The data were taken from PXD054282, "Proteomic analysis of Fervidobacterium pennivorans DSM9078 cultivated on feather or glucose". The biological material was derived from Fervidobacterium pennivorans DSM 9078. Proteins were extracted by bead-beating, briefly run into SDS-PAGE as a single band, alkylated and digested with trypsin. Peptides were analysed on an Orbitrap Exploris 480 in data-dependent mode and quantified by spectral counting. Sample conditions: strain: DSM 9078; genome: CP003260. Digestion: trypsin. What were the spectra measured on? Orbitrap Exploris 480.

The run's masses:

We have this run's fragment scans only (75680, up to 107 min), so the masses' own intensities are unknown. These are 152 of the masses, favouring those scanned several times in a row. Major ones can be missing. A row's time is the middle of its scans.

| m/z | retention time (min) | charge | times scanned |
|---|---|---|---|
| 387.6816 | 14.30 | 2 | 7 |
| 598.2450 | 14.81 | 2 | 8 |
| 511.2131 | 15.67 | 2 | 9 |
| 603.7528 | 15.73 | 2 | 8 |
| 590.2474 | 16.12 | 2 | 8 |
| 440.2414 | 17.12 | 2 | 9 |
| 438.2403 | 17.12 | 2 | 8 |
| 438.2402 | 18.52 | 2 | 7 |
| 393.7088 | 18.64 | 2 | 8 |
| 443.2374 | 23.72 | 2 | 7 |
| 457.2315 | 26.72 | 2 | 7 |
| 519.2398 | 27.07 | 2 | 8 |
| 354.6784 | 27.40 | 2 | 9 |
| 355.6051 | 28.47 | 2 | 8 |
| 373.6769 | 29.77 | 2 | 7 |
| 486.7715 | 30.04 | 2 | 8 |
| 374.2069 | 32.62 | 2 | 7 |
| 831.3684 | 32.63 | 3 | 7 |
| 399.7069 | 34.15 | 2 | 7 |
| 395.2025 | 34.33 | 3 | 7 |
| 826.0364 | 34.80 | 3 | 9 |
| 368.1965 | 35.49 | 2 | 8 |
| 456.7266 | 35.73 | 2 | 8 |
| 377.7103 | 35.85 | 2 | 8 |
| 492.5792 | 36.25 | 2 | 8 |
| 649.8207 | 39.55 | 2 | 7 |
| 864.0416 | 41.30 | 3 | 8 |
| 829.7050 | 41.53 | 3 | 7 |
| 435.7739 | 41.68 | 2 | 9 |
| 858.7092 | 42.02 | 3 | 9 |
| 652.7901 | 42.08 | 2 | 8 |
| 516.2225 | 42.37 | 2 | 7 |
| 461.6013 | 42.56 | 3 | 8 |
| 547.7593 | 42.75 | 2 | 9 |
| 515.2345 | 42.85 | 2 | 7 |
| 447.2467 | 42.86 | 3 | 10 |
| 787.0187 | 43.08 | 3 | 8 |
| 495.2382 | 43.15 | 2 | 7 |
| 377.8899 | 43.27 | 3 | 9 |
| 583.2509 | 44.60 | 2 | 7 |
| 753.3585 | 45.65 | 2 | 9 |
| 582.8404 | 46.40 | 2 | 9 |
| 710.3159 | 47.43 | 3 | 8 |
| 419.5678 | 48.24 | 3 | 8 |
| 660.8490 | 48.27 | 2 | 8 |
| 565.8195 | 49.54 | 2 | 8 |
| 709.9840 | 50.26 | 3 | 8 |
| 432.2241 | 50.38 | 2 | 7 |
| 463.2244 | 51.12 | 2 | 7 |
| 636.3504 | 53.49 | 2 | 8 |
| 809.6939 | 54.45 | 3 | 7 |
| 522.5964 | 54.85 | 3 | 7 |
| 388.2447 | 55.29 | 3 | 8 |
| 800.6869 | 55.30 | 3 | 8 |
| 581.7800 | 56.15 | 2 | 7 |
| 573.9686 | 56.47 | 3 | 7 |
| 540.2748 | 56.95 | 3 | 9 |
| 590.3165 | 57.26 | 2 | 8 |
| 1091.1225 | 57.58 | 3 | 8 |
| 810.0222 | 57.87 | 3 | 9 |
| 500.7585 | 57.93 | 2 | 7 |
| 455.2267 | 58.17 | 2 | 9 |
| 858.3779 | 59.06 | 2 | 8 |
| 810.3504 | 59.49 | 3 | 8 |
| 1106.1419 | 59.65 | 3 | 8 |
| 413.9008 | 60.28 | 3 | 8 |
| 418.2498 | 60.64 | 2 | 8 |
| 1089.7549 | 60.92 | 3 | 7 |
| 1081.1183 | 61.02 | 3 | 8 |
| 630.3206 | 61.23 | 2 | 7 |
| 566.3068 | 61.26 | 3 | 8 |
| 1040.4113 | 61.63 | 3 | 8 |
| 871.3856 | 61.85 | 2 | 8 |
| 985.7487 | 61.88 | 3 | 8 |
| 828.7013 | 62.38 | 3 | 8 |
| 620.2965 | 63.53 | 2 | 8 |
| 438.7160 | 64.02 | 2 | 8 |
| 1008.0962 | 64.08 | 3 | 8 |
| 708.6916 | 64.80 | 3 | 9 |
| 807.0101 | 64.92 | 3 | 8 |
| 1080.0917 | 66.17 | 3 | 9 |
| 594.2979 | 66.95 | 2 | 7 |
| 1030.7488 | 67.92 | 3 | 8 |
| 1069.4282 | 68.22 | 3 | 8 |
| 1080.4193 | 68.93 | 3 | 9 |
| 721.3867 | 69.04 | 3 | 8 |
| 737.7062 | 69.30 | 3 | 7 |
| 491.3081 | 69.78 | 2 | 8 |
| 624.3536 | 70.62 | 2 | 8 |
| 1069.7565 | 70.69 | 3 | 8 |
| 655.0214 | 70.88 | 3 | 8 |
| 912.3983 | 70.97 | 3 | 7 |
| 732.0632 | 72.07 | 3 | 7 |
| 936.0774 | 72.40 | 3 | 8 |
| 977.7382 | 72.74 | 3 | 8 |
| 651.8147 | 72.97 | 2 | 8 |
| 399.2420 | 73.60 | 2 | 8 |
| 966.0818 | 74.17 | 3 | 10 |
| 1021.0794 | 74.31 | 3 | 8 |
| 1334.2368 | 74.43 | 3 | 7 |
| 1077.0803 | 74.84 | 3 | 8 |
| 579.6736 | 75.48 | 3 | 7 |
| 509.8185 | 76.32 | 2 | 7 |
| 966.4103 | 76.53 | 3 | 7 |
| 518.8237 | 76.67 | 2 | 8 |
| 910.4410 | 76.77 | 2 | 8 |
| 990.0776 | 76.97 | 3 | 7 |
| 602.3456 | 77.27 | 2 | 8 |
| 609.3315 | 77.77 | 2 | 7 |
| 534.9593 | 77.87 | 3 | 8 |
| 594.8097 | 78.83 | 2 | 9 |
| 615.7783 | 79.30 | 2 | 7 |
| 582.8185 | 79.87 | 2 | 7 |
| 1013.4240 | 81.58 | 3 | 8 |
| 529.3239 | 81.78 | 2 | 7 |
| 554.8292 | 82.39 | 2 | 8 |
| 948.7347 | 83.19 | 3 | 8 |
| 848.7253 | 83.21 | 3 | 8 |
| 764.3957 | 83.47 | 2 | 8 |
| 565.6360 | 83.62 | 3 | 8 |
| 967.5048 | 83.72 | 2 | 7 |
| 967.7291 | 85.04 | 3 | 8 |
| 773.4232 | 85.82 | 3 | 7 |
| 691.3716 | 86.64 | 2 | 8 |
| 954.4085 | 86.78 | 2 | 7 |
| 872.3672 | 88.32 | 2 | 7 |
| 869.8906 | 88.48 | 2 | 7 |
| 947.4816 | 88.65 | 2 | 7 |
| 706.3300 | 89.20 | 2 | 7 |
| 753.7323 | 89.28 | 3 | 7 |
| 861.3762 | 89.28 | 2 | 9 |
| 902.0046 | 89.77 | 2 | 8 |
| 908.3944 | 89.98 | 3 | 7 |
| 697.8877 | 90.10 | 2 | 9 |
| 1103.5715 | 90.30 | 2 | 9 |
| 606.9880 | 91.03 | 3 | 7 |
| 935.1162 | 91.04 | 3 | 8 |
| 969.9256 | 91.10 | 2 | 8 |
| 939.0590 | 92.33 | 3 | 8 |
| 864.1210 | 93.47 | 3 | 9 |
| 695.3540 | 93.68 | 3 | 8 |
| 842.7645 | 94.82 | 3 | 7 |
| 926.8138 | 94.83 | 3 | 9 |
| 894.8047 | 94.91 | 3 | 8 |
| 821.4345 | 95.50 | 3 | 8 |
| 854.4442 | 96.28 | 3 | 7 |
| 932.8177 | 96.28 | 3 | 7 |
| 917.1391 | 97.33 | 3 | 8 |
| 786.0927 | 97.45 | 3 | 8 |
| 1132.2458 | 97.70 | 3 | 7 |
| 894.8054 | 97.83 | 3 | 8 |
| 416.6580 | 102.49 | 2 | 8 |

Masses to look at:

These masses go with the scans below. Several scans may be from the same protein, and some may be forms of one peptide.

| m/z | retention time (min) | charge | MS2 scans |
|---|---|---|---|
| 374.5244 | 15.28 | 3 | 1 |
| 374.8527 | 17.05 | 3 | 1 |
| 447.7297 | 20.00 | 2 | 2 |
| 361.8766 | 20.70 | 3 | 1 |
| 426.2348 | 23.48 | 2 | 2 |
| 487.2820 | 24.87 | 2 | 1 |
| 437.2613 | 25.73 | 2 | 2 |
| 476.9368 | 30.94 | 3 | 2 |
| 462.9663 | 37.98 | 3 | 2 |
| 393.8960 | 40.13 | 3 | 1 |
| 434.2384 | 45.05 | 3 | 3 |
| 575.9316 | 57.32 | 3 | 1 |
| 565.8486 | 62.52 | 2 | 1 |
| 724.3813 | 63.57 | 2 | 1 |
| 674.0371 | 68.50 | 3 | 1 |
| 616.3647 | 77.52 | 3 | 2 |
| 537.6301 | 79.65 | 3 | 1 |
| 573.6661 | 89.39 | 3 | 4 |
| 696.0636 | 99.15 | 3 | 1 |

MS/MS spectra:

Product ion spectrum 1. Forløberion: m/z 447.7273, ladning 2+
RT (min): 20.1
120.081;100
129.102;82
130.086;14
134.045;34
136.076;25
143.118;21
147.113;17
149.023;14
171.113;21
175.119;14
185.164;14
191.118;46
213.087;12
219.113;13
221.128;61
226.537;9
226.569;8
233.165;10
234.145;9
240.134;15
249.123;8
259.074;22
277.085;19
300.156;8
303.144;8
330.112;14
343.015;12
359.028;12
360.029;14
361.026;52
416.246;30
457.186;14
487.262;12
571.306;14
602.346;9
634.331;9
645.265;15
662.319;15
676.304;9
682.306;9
Ions assigned: no ion series assigned
Peptide: unknown

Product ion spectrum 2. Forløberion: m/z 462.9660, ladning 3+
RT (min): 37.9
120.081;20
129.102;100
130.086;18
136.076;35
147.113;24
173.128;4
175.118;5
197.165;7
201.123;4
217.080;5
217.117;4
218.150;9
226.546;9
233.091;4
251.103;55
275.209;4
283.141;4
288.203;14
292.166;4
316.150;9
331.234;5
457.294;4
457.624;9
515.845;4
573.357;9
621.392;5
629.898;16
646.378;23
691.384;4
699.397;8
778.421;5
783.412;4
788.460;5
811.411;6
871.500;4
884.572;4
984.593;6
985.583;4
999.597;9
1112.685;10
Ions assigned:
147.113	y(1)
275.209	y(2)
515.845	y(8)^2
573.357	y(9)^2
629.898	y(10)^2
1112.685	b(9)
129.102	y(1)-18
130.086	y(1)-17
621.392	y(10)-17^2
457.294	parent-17^3
136.076	Imm-Y
Peptide: KLDLLRPIYKK
Assignment confidence: confident, 99%
Protein: S-adenosylmethionine synthase (metK, H9UAG0)

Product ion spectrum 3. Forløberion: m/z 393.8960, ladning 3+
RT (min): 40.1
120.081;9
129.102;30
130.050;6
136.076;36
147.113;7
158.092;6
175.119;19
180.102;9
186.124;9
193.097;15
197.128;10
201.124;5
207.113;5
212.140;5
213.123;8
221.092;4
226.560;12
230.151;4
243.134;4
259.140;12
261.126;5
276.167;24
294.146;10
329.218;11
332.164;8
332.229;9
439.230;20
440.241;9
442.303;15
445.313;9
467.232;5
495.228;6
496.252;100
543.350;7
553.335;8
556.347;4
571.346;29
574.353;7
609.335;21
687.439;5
Ions assigned:
175.119	y(1)
276.167	y(2)
439.230	y(3)
496.252	y(4)
609.335	y(5)
230.151	b(2)
329.218	b(3)
442.303	b(4)
571.346	b(5)
158.092	y(1)-17
259.140	y(2)-17
212.140	b(2)-18
213.123	b(2)-17
553.335	b(5)-18
543.350	a(5)
193.097	internal GY-28
201.124	internal TV
221.092	internal GY
243.134	internal LE
136.076	Imm-Y
Peptide: KTVLEIGYTR
Assignment confidence: confident, 99%
Protein: S-adenosylmethionine synthase (metK, H9UAG0)

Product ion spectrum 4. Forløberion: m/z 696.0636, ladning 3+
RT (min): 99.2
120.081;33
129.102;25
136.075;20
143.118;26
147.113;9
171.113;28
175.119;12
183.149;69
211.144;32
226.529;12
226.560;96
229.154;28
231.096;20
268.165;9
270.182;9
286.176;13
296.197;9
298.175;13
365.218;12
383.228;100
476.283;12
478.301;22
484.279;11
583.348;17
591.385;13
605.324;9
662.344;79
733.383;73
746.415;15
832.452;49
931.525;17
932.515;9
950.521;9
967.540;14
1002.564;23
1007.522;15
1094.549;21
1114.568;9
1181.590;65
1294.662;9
Ions assigned:
175.119	y(1)
476.283	y(4)
605.324	y(5)
662.344	y(6)
733.383	y(7)
832.452	y(8)
931.525	y(9)
1002.564	y(10)
171.113	b(2)
270.182	b(3)
967.540	b(10)-18
143.118	a(2)
Peptide: VAVETLLTTGVAVVAGEVTTR
Assignment confidence: confident, 99%
Protein: S-adenosylmethionine synthase (metK, H9UAG0)

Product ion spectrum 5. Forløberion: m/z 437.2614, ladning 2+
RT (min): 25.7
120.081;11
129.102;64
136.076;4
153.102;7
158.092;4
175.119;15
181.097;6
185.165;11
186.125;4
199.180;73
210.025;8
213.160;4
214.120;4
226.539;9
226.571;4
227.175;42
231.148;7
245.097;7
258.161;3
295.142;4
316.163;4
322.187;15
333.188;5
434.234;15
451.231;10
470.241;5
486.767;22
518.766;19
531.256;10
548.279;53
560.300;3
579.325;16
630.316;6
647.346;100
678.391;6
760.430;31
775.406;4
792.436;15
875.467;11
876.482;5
Ions assigned:
175.119	y(1)
333.188	y(3)
434.234	y(4)
548.279	y(5)
647.346	y(6)
760.430	y(7)
227.175	b(2)
158.092	y(1)-17
316.163	y(3)-17
531.256	y(5)-17
630.316	y(6)-17
199.180	a(2)
185.165	internal LV-28
186.125	internal VN-28
213.160	internal LV
214.120	internal VN
Peptide: ILVNTTGR
Assignment confidence: confident, 99%
Protein: S-adenosylmethionine synthase (metK, H9UAG0)
Probably mixed in: KFPM[+15.9949]NVKEFR (3+), giving y(2) 322.187, y(3) 451.231, y(4) 579.325, y(5) 678.391, y(6) 792.436

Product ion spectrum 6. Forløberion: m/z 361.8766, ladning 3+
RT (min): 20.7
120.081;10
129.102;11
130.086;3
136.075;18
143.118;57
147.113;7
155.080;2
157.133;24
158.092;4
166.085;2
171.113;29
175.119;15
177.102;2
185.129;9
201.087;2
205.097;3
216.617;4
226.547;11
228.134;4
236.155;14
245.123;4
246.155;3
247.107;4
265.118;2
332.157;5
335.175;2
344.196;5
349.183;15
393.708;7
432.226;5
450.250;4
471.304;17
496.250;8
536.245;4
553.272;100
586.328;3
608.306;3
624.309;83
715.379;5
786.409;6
Ions assigned:
175.119	y(1)
246.155	y(2)
471.304	y(4)
236.155	y(4)^2
586.328	y(5)
786.409	y(7)
393.708	y(7)^2
450.250	y(8)^2
185.129	b(2)
158.092	y(1)-17
349.183	y(6)-18^2
157.133	a(2)
Peptide: AIIAEDPKAR
Assignment confidence: confident, 99%
Protein: S-adenosylmethionine synthase (metK, H9UAG0)

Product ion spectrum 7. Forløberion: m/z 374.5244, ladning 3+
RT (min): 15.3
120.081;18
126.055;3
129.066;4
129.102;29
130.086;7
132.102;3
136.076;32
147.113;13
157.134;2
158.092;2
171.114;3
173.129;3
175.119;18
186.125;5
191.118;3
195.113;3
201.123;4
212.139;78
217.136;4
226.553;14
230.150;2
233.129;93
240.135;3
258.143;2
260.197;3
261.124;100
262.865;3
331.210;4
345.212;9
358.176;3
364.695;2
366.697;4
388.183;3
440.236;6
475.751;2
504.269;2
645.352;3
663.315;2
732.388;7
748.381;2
Ions assigned:
147.113	y(1)
345.212	y(3)
645.352	y(6)
732.388	y(7)
366.697	y(7)^2
440.236	y(8)^2
475.751	y(9)^2
504.269	y(10)^2
129.102	y(1)-18
130.086	y(1)-17
230.150	y(2)-18
120.081	Imm-F
Peptide: GGGAFSGKDPTK
Assignment confidence: probable, 90%
Protein: S-adenosylmethionine synthase (metK, H9UAG0)

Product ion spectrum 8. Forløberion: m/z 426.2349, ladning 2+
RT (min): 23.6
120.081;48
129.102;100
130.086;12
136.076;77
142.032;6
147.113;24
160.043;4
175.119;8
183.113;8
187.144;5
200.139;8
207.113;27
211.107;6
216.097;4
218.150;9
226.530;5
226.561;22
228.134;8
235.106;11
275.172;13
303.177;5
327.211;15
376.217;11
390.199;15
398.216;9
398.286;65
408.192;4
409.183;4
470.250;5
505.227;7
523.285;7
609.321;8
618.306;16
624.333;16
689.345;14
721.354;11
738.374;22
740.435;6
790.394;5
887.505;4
Ions assigned:
147.113	y(1)
218.150	y(2)
376.217	y(4)
523.285	y(5)
624.333	y(6)
738.374	y(7)
228.134	b(2)
129.102	y(1)-18
130.086	y(1)-17
721.354	y(7)-17
211.107	b(2)-17
200.139	a(2)
120.081	Imm-F
Peptide: INTFGTAK
Assignment confidence: confident, 99%
Protein: S-adenosylmethionine synthase (metK, H9UAG0)

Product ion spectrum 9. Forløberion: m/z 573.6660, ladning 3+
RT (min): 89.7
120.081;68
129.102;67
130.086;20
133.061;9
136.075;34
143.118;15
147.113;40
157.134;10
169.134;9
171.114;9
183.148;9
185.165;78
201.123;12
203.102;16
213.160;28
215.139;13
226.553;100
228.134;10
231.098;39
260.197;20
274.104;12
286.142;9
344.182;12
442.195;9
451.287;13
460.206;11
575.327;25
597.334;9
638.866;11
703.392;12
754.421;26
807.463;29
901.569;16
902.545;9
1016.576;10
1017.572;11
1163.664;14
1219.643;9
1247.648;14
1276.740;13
Ions assigned:
147.113	y(1)
260.197	y(2)
901.569	y(8)
451.287	y(8)^2
1016.576	y(9)
1163.664	y(10)
1276.740	y(11)
638.866	y(11)^2
213.160	b(2)
703.392	b(6)
129.102	y(1)-18
130.086	y(1)-17
185.165	a(2)
344.182	internal ITE
120.081	Imm-F
1017.572	y(9) isotope
Peptide: VITELFDFRPGAIIK
Assignment confidence: confident, 99%
Protein: S-adenosylmethionine synthase (metK, H9UAG0)

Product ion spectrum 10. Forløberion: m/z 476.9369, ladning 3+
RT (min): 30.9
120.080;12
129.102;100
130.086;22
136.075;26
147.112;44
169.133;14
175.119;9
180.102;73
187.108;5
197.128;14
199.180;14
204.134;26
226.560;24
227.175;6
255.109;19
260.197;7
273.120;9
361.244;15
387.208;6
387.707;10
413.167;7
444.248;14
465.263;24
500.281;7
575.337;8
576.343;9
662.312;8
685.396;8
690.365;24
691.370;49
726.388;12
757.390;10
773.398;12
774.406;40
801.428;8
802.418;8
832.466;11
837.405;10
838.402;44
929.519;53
Ions assigned:
147.112	y(1)
204.134	y(2)
685.396	y(6)
832.466	y(7)
929.519	y(8)
465.263	y(8)^2
500.281	b(5)
129.102	y(1)-18
130.086	y(1)-17
187.108	y(2)-17
726.388	b(7)-18
255.109	internal NGT-18
273.120	internal NGT
120.080	Imm-F
Peptide: KNGTVPFLRPDGK
Assignment confidence: probable, 90%
Protein: S-adenosylmethionine synthase (metK, H9UAG0)
Probably mixed in: IM[+15.9949]DVDTLK (2+), giving y(2) 260.197, y(3) 361.244, y(5) 575.337, y(6) 690.365, y(7) 837.405

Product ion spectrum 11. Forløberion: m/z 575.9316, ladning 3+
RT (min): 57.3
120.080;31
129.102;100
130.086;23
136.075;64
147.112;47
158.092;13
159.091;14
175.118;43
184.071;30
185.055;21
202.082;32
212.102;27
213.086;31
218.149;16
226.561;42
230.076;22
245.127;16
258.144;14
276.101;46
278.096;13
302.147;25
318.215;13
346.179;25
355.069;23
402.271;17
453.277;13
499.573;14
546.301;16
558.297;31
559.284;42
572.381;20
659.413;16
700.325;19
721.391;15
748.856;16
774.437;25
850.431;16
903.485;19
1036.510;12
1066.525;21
Ions assigned:
147.112	y(1)
721.391	y(6)
850.431	y(7)
1036.510	y(8)
700.325	y(11)^2
748.856	y(12)^2
499.573	y(12)^3
230.076	b(2)
129.102	y(1)-18
130.086	y(1)-17
202.082	a(2)
120.080	Imm-F
159.091	Imm-W
Peptide: NDPDFTWEKTDMVK
Assignment confidence: probable, 90%
Protein: S-adenosylmethionine synthase (metK, H9UAG0)

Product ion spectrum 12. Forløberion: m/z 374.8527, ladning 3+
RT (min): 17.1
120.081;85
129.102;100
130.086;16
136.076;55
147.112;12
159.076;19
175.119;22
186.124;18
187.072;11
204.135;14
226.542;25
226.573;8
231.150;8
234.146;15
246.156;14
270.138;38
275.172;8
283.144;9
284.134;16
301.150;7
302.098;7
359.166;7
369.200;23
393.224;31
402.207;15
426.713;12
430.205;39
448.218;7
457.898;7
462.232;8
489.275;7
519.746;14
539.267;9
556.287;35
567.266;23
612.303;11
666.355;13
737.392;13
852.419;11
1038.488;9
Ions assigned:
175.119	y(1)
246.156	y(2)
393.224	y(3)
556.287	y(4)
359.166	b(3)
430.205	b(4)
567.266	b(5)
284.134	b(5)^2
270.138	y(4)-17^2
402.207	a(4)
539.267	a(5)
159.076	internal SA
120.081	Imm-F
136.076	Imm-Y
Peptide: DRSAHYFAR
Assignment confidence: confident, 99%
Protein: S-adenosylmethionine synthase (metK, H9UAG0)

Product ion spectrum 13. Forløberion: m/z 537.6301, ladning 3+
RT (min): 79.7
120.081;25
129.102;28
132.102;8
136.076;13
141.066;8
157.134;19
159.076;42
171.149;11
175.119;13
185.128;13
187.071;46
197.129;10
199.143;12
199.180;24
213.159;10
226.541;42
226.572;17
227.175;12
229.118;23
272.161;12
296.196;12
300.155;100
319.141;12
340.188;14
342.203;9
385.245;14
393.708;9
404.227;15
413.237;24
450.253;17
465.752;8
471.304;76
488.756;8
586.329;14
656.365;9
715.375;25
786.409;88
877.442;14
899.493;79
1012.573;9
Relative to scan 6, this peptide measures about 527.26 Da heavier. The peaks in common include scan 6's y(1), y(4), y(5), y(7), y(7)^2 and y(8)^2.
Ions assigned:
175.119	y(1)
471.304	y(4)
586.329	y(5)
715.375	y(6)
786.409	y(7)
393.708	y(7)^2
899.493	y(8)
450.253	y(8)^2
1012.573	y(9)
656.365	y(12)^2
187.071	b(2)
300.155	b(3)
413.237	b(4)
159.076	a(2)
272.161	a(3)
385.245	a(4)
157.134	internal AI-28
185.128	internal AI
199.180	internal IL-28
227.175	internal IL
229.118	internal LD
342.203	internal ILD
Peptide: DAILDAIIAEDPKAR
Assignment confidence: confident, 99%
Protein: S-adenosylmethionine synthase (metK, H9UAG0)

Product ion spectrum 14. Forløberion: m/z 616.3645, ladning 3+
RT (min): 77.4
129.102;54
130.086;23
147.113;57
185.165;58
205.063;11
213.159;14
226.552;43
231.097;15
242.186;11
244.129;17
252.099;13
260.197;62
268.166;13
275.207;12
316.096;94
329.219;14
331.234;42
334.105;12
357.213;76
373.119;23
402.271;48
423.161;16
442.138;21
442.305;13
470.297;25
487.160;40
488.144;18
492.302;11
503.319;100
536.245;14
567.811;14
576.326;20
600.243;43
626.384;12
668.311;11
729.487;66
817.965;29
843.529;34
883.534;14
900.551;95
Ions assigned:
147.113	y(1)
275.207	y(2)
817.965	y(14)^2
213.159	b(2)
129.102	y(1)-18
130.086	y(1)-17
185.165	a(2)
Peptide: VITELFDFRPGAIIKK
Assignment confidence: possible, 60%
Protein: S-adenosylmethionine synthase (metK, H9UAG0), if the peptide is right
Probably mixed in: EGM[+15.9949]GNIITAALK (2+), giving y(2) 260.197, y(3) 331.234, b(3) 334.105, y(4) 402.271, y(5) 503.319, y(7) 729.487, y(8) 843.529, y(9) 900.551

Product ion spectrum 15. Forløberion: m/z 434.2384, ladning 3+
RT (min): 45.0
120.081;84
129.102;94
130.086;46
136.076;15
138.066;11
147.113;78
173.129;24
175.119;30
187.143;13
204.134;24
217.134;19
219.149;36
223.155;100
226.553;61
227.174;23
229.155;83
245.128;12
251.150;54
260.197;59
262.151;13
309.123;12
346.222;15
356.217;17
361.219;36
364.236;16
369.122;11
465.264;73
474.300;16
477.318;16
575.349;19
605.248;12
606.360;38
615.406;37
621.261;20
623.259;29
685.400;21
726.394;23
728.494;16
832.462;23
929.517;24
Against scan 10, this peptide measures about 128.10 Da lighter. Shared peaks include that scan's y(1), y(2), y(6), y(7), y(8) and y(8)^2.
Ions assigned:
147.113	y(1)
204.134	y(2)
685.400	y(6)
832.462	y(7)
929.517	y(8)
465.264	y(8)^2
129.102	y(1)-18
130.086	y(1)-17
245.128	a(3)
726.394	internal PFLRPD
120.081	Imm-F
Peptide: NGTVPFLRPDGK
Assignment confidence: probable, 90%
Protein: S-adenosylmethionine synthase (metK, H9UAG0)
Probably mixed in: HILLELK (2+), giving b(2) 251.150, y(2) 260.197, b(3) 364.236, b(4) 477.318, b(5) 606.360, y(5) 615.406, y(6) 728.494

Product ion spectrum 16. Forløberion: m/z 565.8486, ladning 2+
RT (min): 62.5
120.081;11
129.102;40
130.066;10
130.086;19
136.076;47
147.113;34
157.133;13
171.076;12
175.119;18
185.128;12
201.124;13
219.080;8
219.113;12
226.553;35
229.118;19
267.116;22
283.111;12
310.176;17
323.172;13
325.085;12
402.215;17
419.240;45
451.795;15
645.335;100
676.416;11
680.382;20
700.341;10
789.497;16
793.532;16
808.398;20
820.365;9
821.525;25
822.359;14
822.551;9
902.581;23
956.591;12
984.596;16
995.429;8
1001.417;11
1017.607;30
Ions assigned:
147.113	y(1)
310.176	y(2)
676.416	y(5)
789.497	y(6)
902.581	y(7)
451.795	y(7)^2
1017.607	y(8)
229.118	b(2)
821.525	b(7)
984.596	b(8)
129.102	y(1)-18
130.086	y(1)-17
201.124	a(2)
793.532	a(7)
956.591	a(8)
136.076	Imm-Y
Peptide: LDLLRPIYK
Assignment confidence: confident, 99%
Protein: S-adenosylmethionine synthase (metK, H9UAG0)

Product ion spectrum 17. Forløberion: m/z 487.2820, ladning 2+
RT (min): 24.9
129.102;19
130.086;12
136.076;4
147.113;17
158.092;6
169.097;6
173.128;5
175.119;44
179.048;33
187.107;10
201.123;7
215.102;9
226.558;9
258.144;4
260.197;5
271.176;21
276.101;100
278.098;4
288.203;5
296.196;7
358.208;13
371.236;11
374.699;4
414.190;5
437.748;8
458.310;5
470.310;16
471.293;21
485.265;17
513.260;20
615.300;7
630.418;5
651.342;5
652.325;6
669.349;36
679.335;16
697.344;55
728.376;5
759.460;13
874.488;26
Ions assigned:
147.113	y(1)
260.197	y(2)
630.418	y(5)
759.460	y(6)
874.488	y(7)
437.748	y(7)^2
215.102	b(2)
129.102	y(1)-18
130.086	y(1)-17
697.344	b(6)-17
187.107	a(2)
Peptide: VDEEKLLK
Assignment confidence: confident, 98%
Protein: S-adenosylmethionine synthase (metK, H9UAG0)

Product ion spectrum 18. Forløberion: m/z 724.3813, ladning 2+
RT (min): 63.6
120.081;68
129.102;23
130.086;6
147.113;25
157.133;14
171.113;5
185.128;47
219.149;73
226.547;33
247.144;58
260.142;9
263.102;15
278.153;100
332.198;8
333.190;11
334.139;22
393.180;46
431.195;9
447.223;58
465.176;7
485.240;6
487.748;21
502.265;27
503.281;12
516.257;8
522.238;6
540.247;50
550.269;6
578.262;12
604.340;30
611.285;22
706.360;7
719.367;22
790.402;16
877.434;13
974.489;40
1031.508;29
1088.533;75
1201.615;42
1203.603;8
Ions assigned:
333.190	y(3)
604.340	y(6)
719.367	y(7)
790.402	y(8)
877.434	y(9)
974.489	y(10)
487.748	y(10)^2
1031.508	y(11)
516.257	y(11)^2
1088.533	y(12)
1201.615	y(13)
247.144	b(2)
219.149	a(2)
171.113	internal LG
120.081	Imm-F
Peptide: FVLGGPSADTGLTGR
Assignment confidence: confident, 99%
Protein: S-adenosylmethionine synthase (metK, H9UAG0)

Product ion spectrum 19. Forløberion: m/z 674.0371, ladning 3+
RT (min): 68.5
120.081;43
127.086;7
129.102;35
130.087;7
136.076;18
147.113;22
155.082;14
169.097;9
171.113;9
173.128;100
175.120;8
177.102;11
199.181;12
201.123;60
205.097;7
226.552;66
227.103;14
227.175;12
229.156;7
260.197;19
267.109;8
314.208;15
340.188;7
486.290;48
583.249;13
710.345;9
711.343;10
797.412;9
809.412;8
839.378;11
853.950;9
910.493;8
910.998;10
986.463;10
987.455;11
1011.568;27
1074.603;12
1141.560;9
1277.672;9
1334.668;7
Ions assigned:
147.113	y(1)
260.197	y(2)
486.290	y(4)
1011.568	y(9)
1277.672	y(11)
797.412	y(14)^2
853.950	y(15)^2
910.493	y(16)^2
201.123	b(2)
314.208	b(3)
129.102	y(1)-18
130.087	y(1)-17
173.128	a(2)
199.181	internal LI-28
227.103	internal EP
227.175	internal LI
267.109	internal HE
340.188	internal IPE
910.998	y(16)^2 isotope
Peptide: TVLISTQHEPDVTIPEIK
Assignment confidence: probable, 90%
Protein: S-adenosylmethionine synthase (metK, H9UAG0)

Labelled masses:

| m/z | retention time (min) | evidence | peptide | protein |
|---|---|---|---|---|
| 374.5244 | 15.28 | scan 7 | GGGAFSGKDPTK | metK |
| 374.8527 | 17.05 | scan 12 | DRSAHYFAR | metK |
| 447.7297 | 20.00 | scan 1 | unassigned | - |
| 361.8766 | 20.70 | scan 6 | AIIAEDPKAR | metK |
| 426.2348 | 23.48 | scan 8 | INTFGTAK | metK |
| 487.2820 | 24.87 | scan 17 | VDEEKLLK | metK |
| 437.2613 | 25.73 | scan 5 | ILVNTTGR | metK |
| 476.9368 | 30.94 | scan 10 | KNGTVPFLRPDGK | metK |
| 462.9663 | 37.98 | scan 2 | KLDLLRPIYKK | metK |
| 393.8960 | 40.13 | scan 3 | KTVLEIGYTR | metK |
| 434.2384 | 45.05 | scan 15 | NGTVPFLRPDGK | metK |
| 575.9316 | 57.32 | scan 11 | NDPDFTWEKTDMVK | metK |
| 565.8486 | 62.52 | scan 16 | LDLLRPIYK | metK |
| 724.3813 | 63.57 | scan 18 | FVLGGPSADTGLTGR | metK |
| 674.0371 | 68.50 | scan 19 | TVLISTQHEPDVTIPEIK | metK |
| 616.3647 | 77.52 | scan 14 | VITELFDFRPGAIIKK (uncertain) | metK, if the peptide is right |
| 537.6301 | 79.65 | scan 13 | DAILDAIIAEDPKAR | metK |
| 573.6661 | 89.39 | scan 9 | VITELFDFRPGAIIK | metK |
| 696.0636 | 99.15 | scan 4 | VAVETLLTTGVAVVAGEVTTR | metK |

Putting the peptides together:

- Scans 2, 3, 4, 5, 6, 7, 8, 9, 10, 11, 12, 13, 15, 16, 17, 18 and 19: 17 peptides of S-adenosylmethionine synthase (metK, H9UAG0). These scans cover residues 24-59, 70-79, 164-176, 194-211, 234-256, 270-281, 283-291, 324-365 and 375-388 of its 396 residues. Scan 14 may belong here too.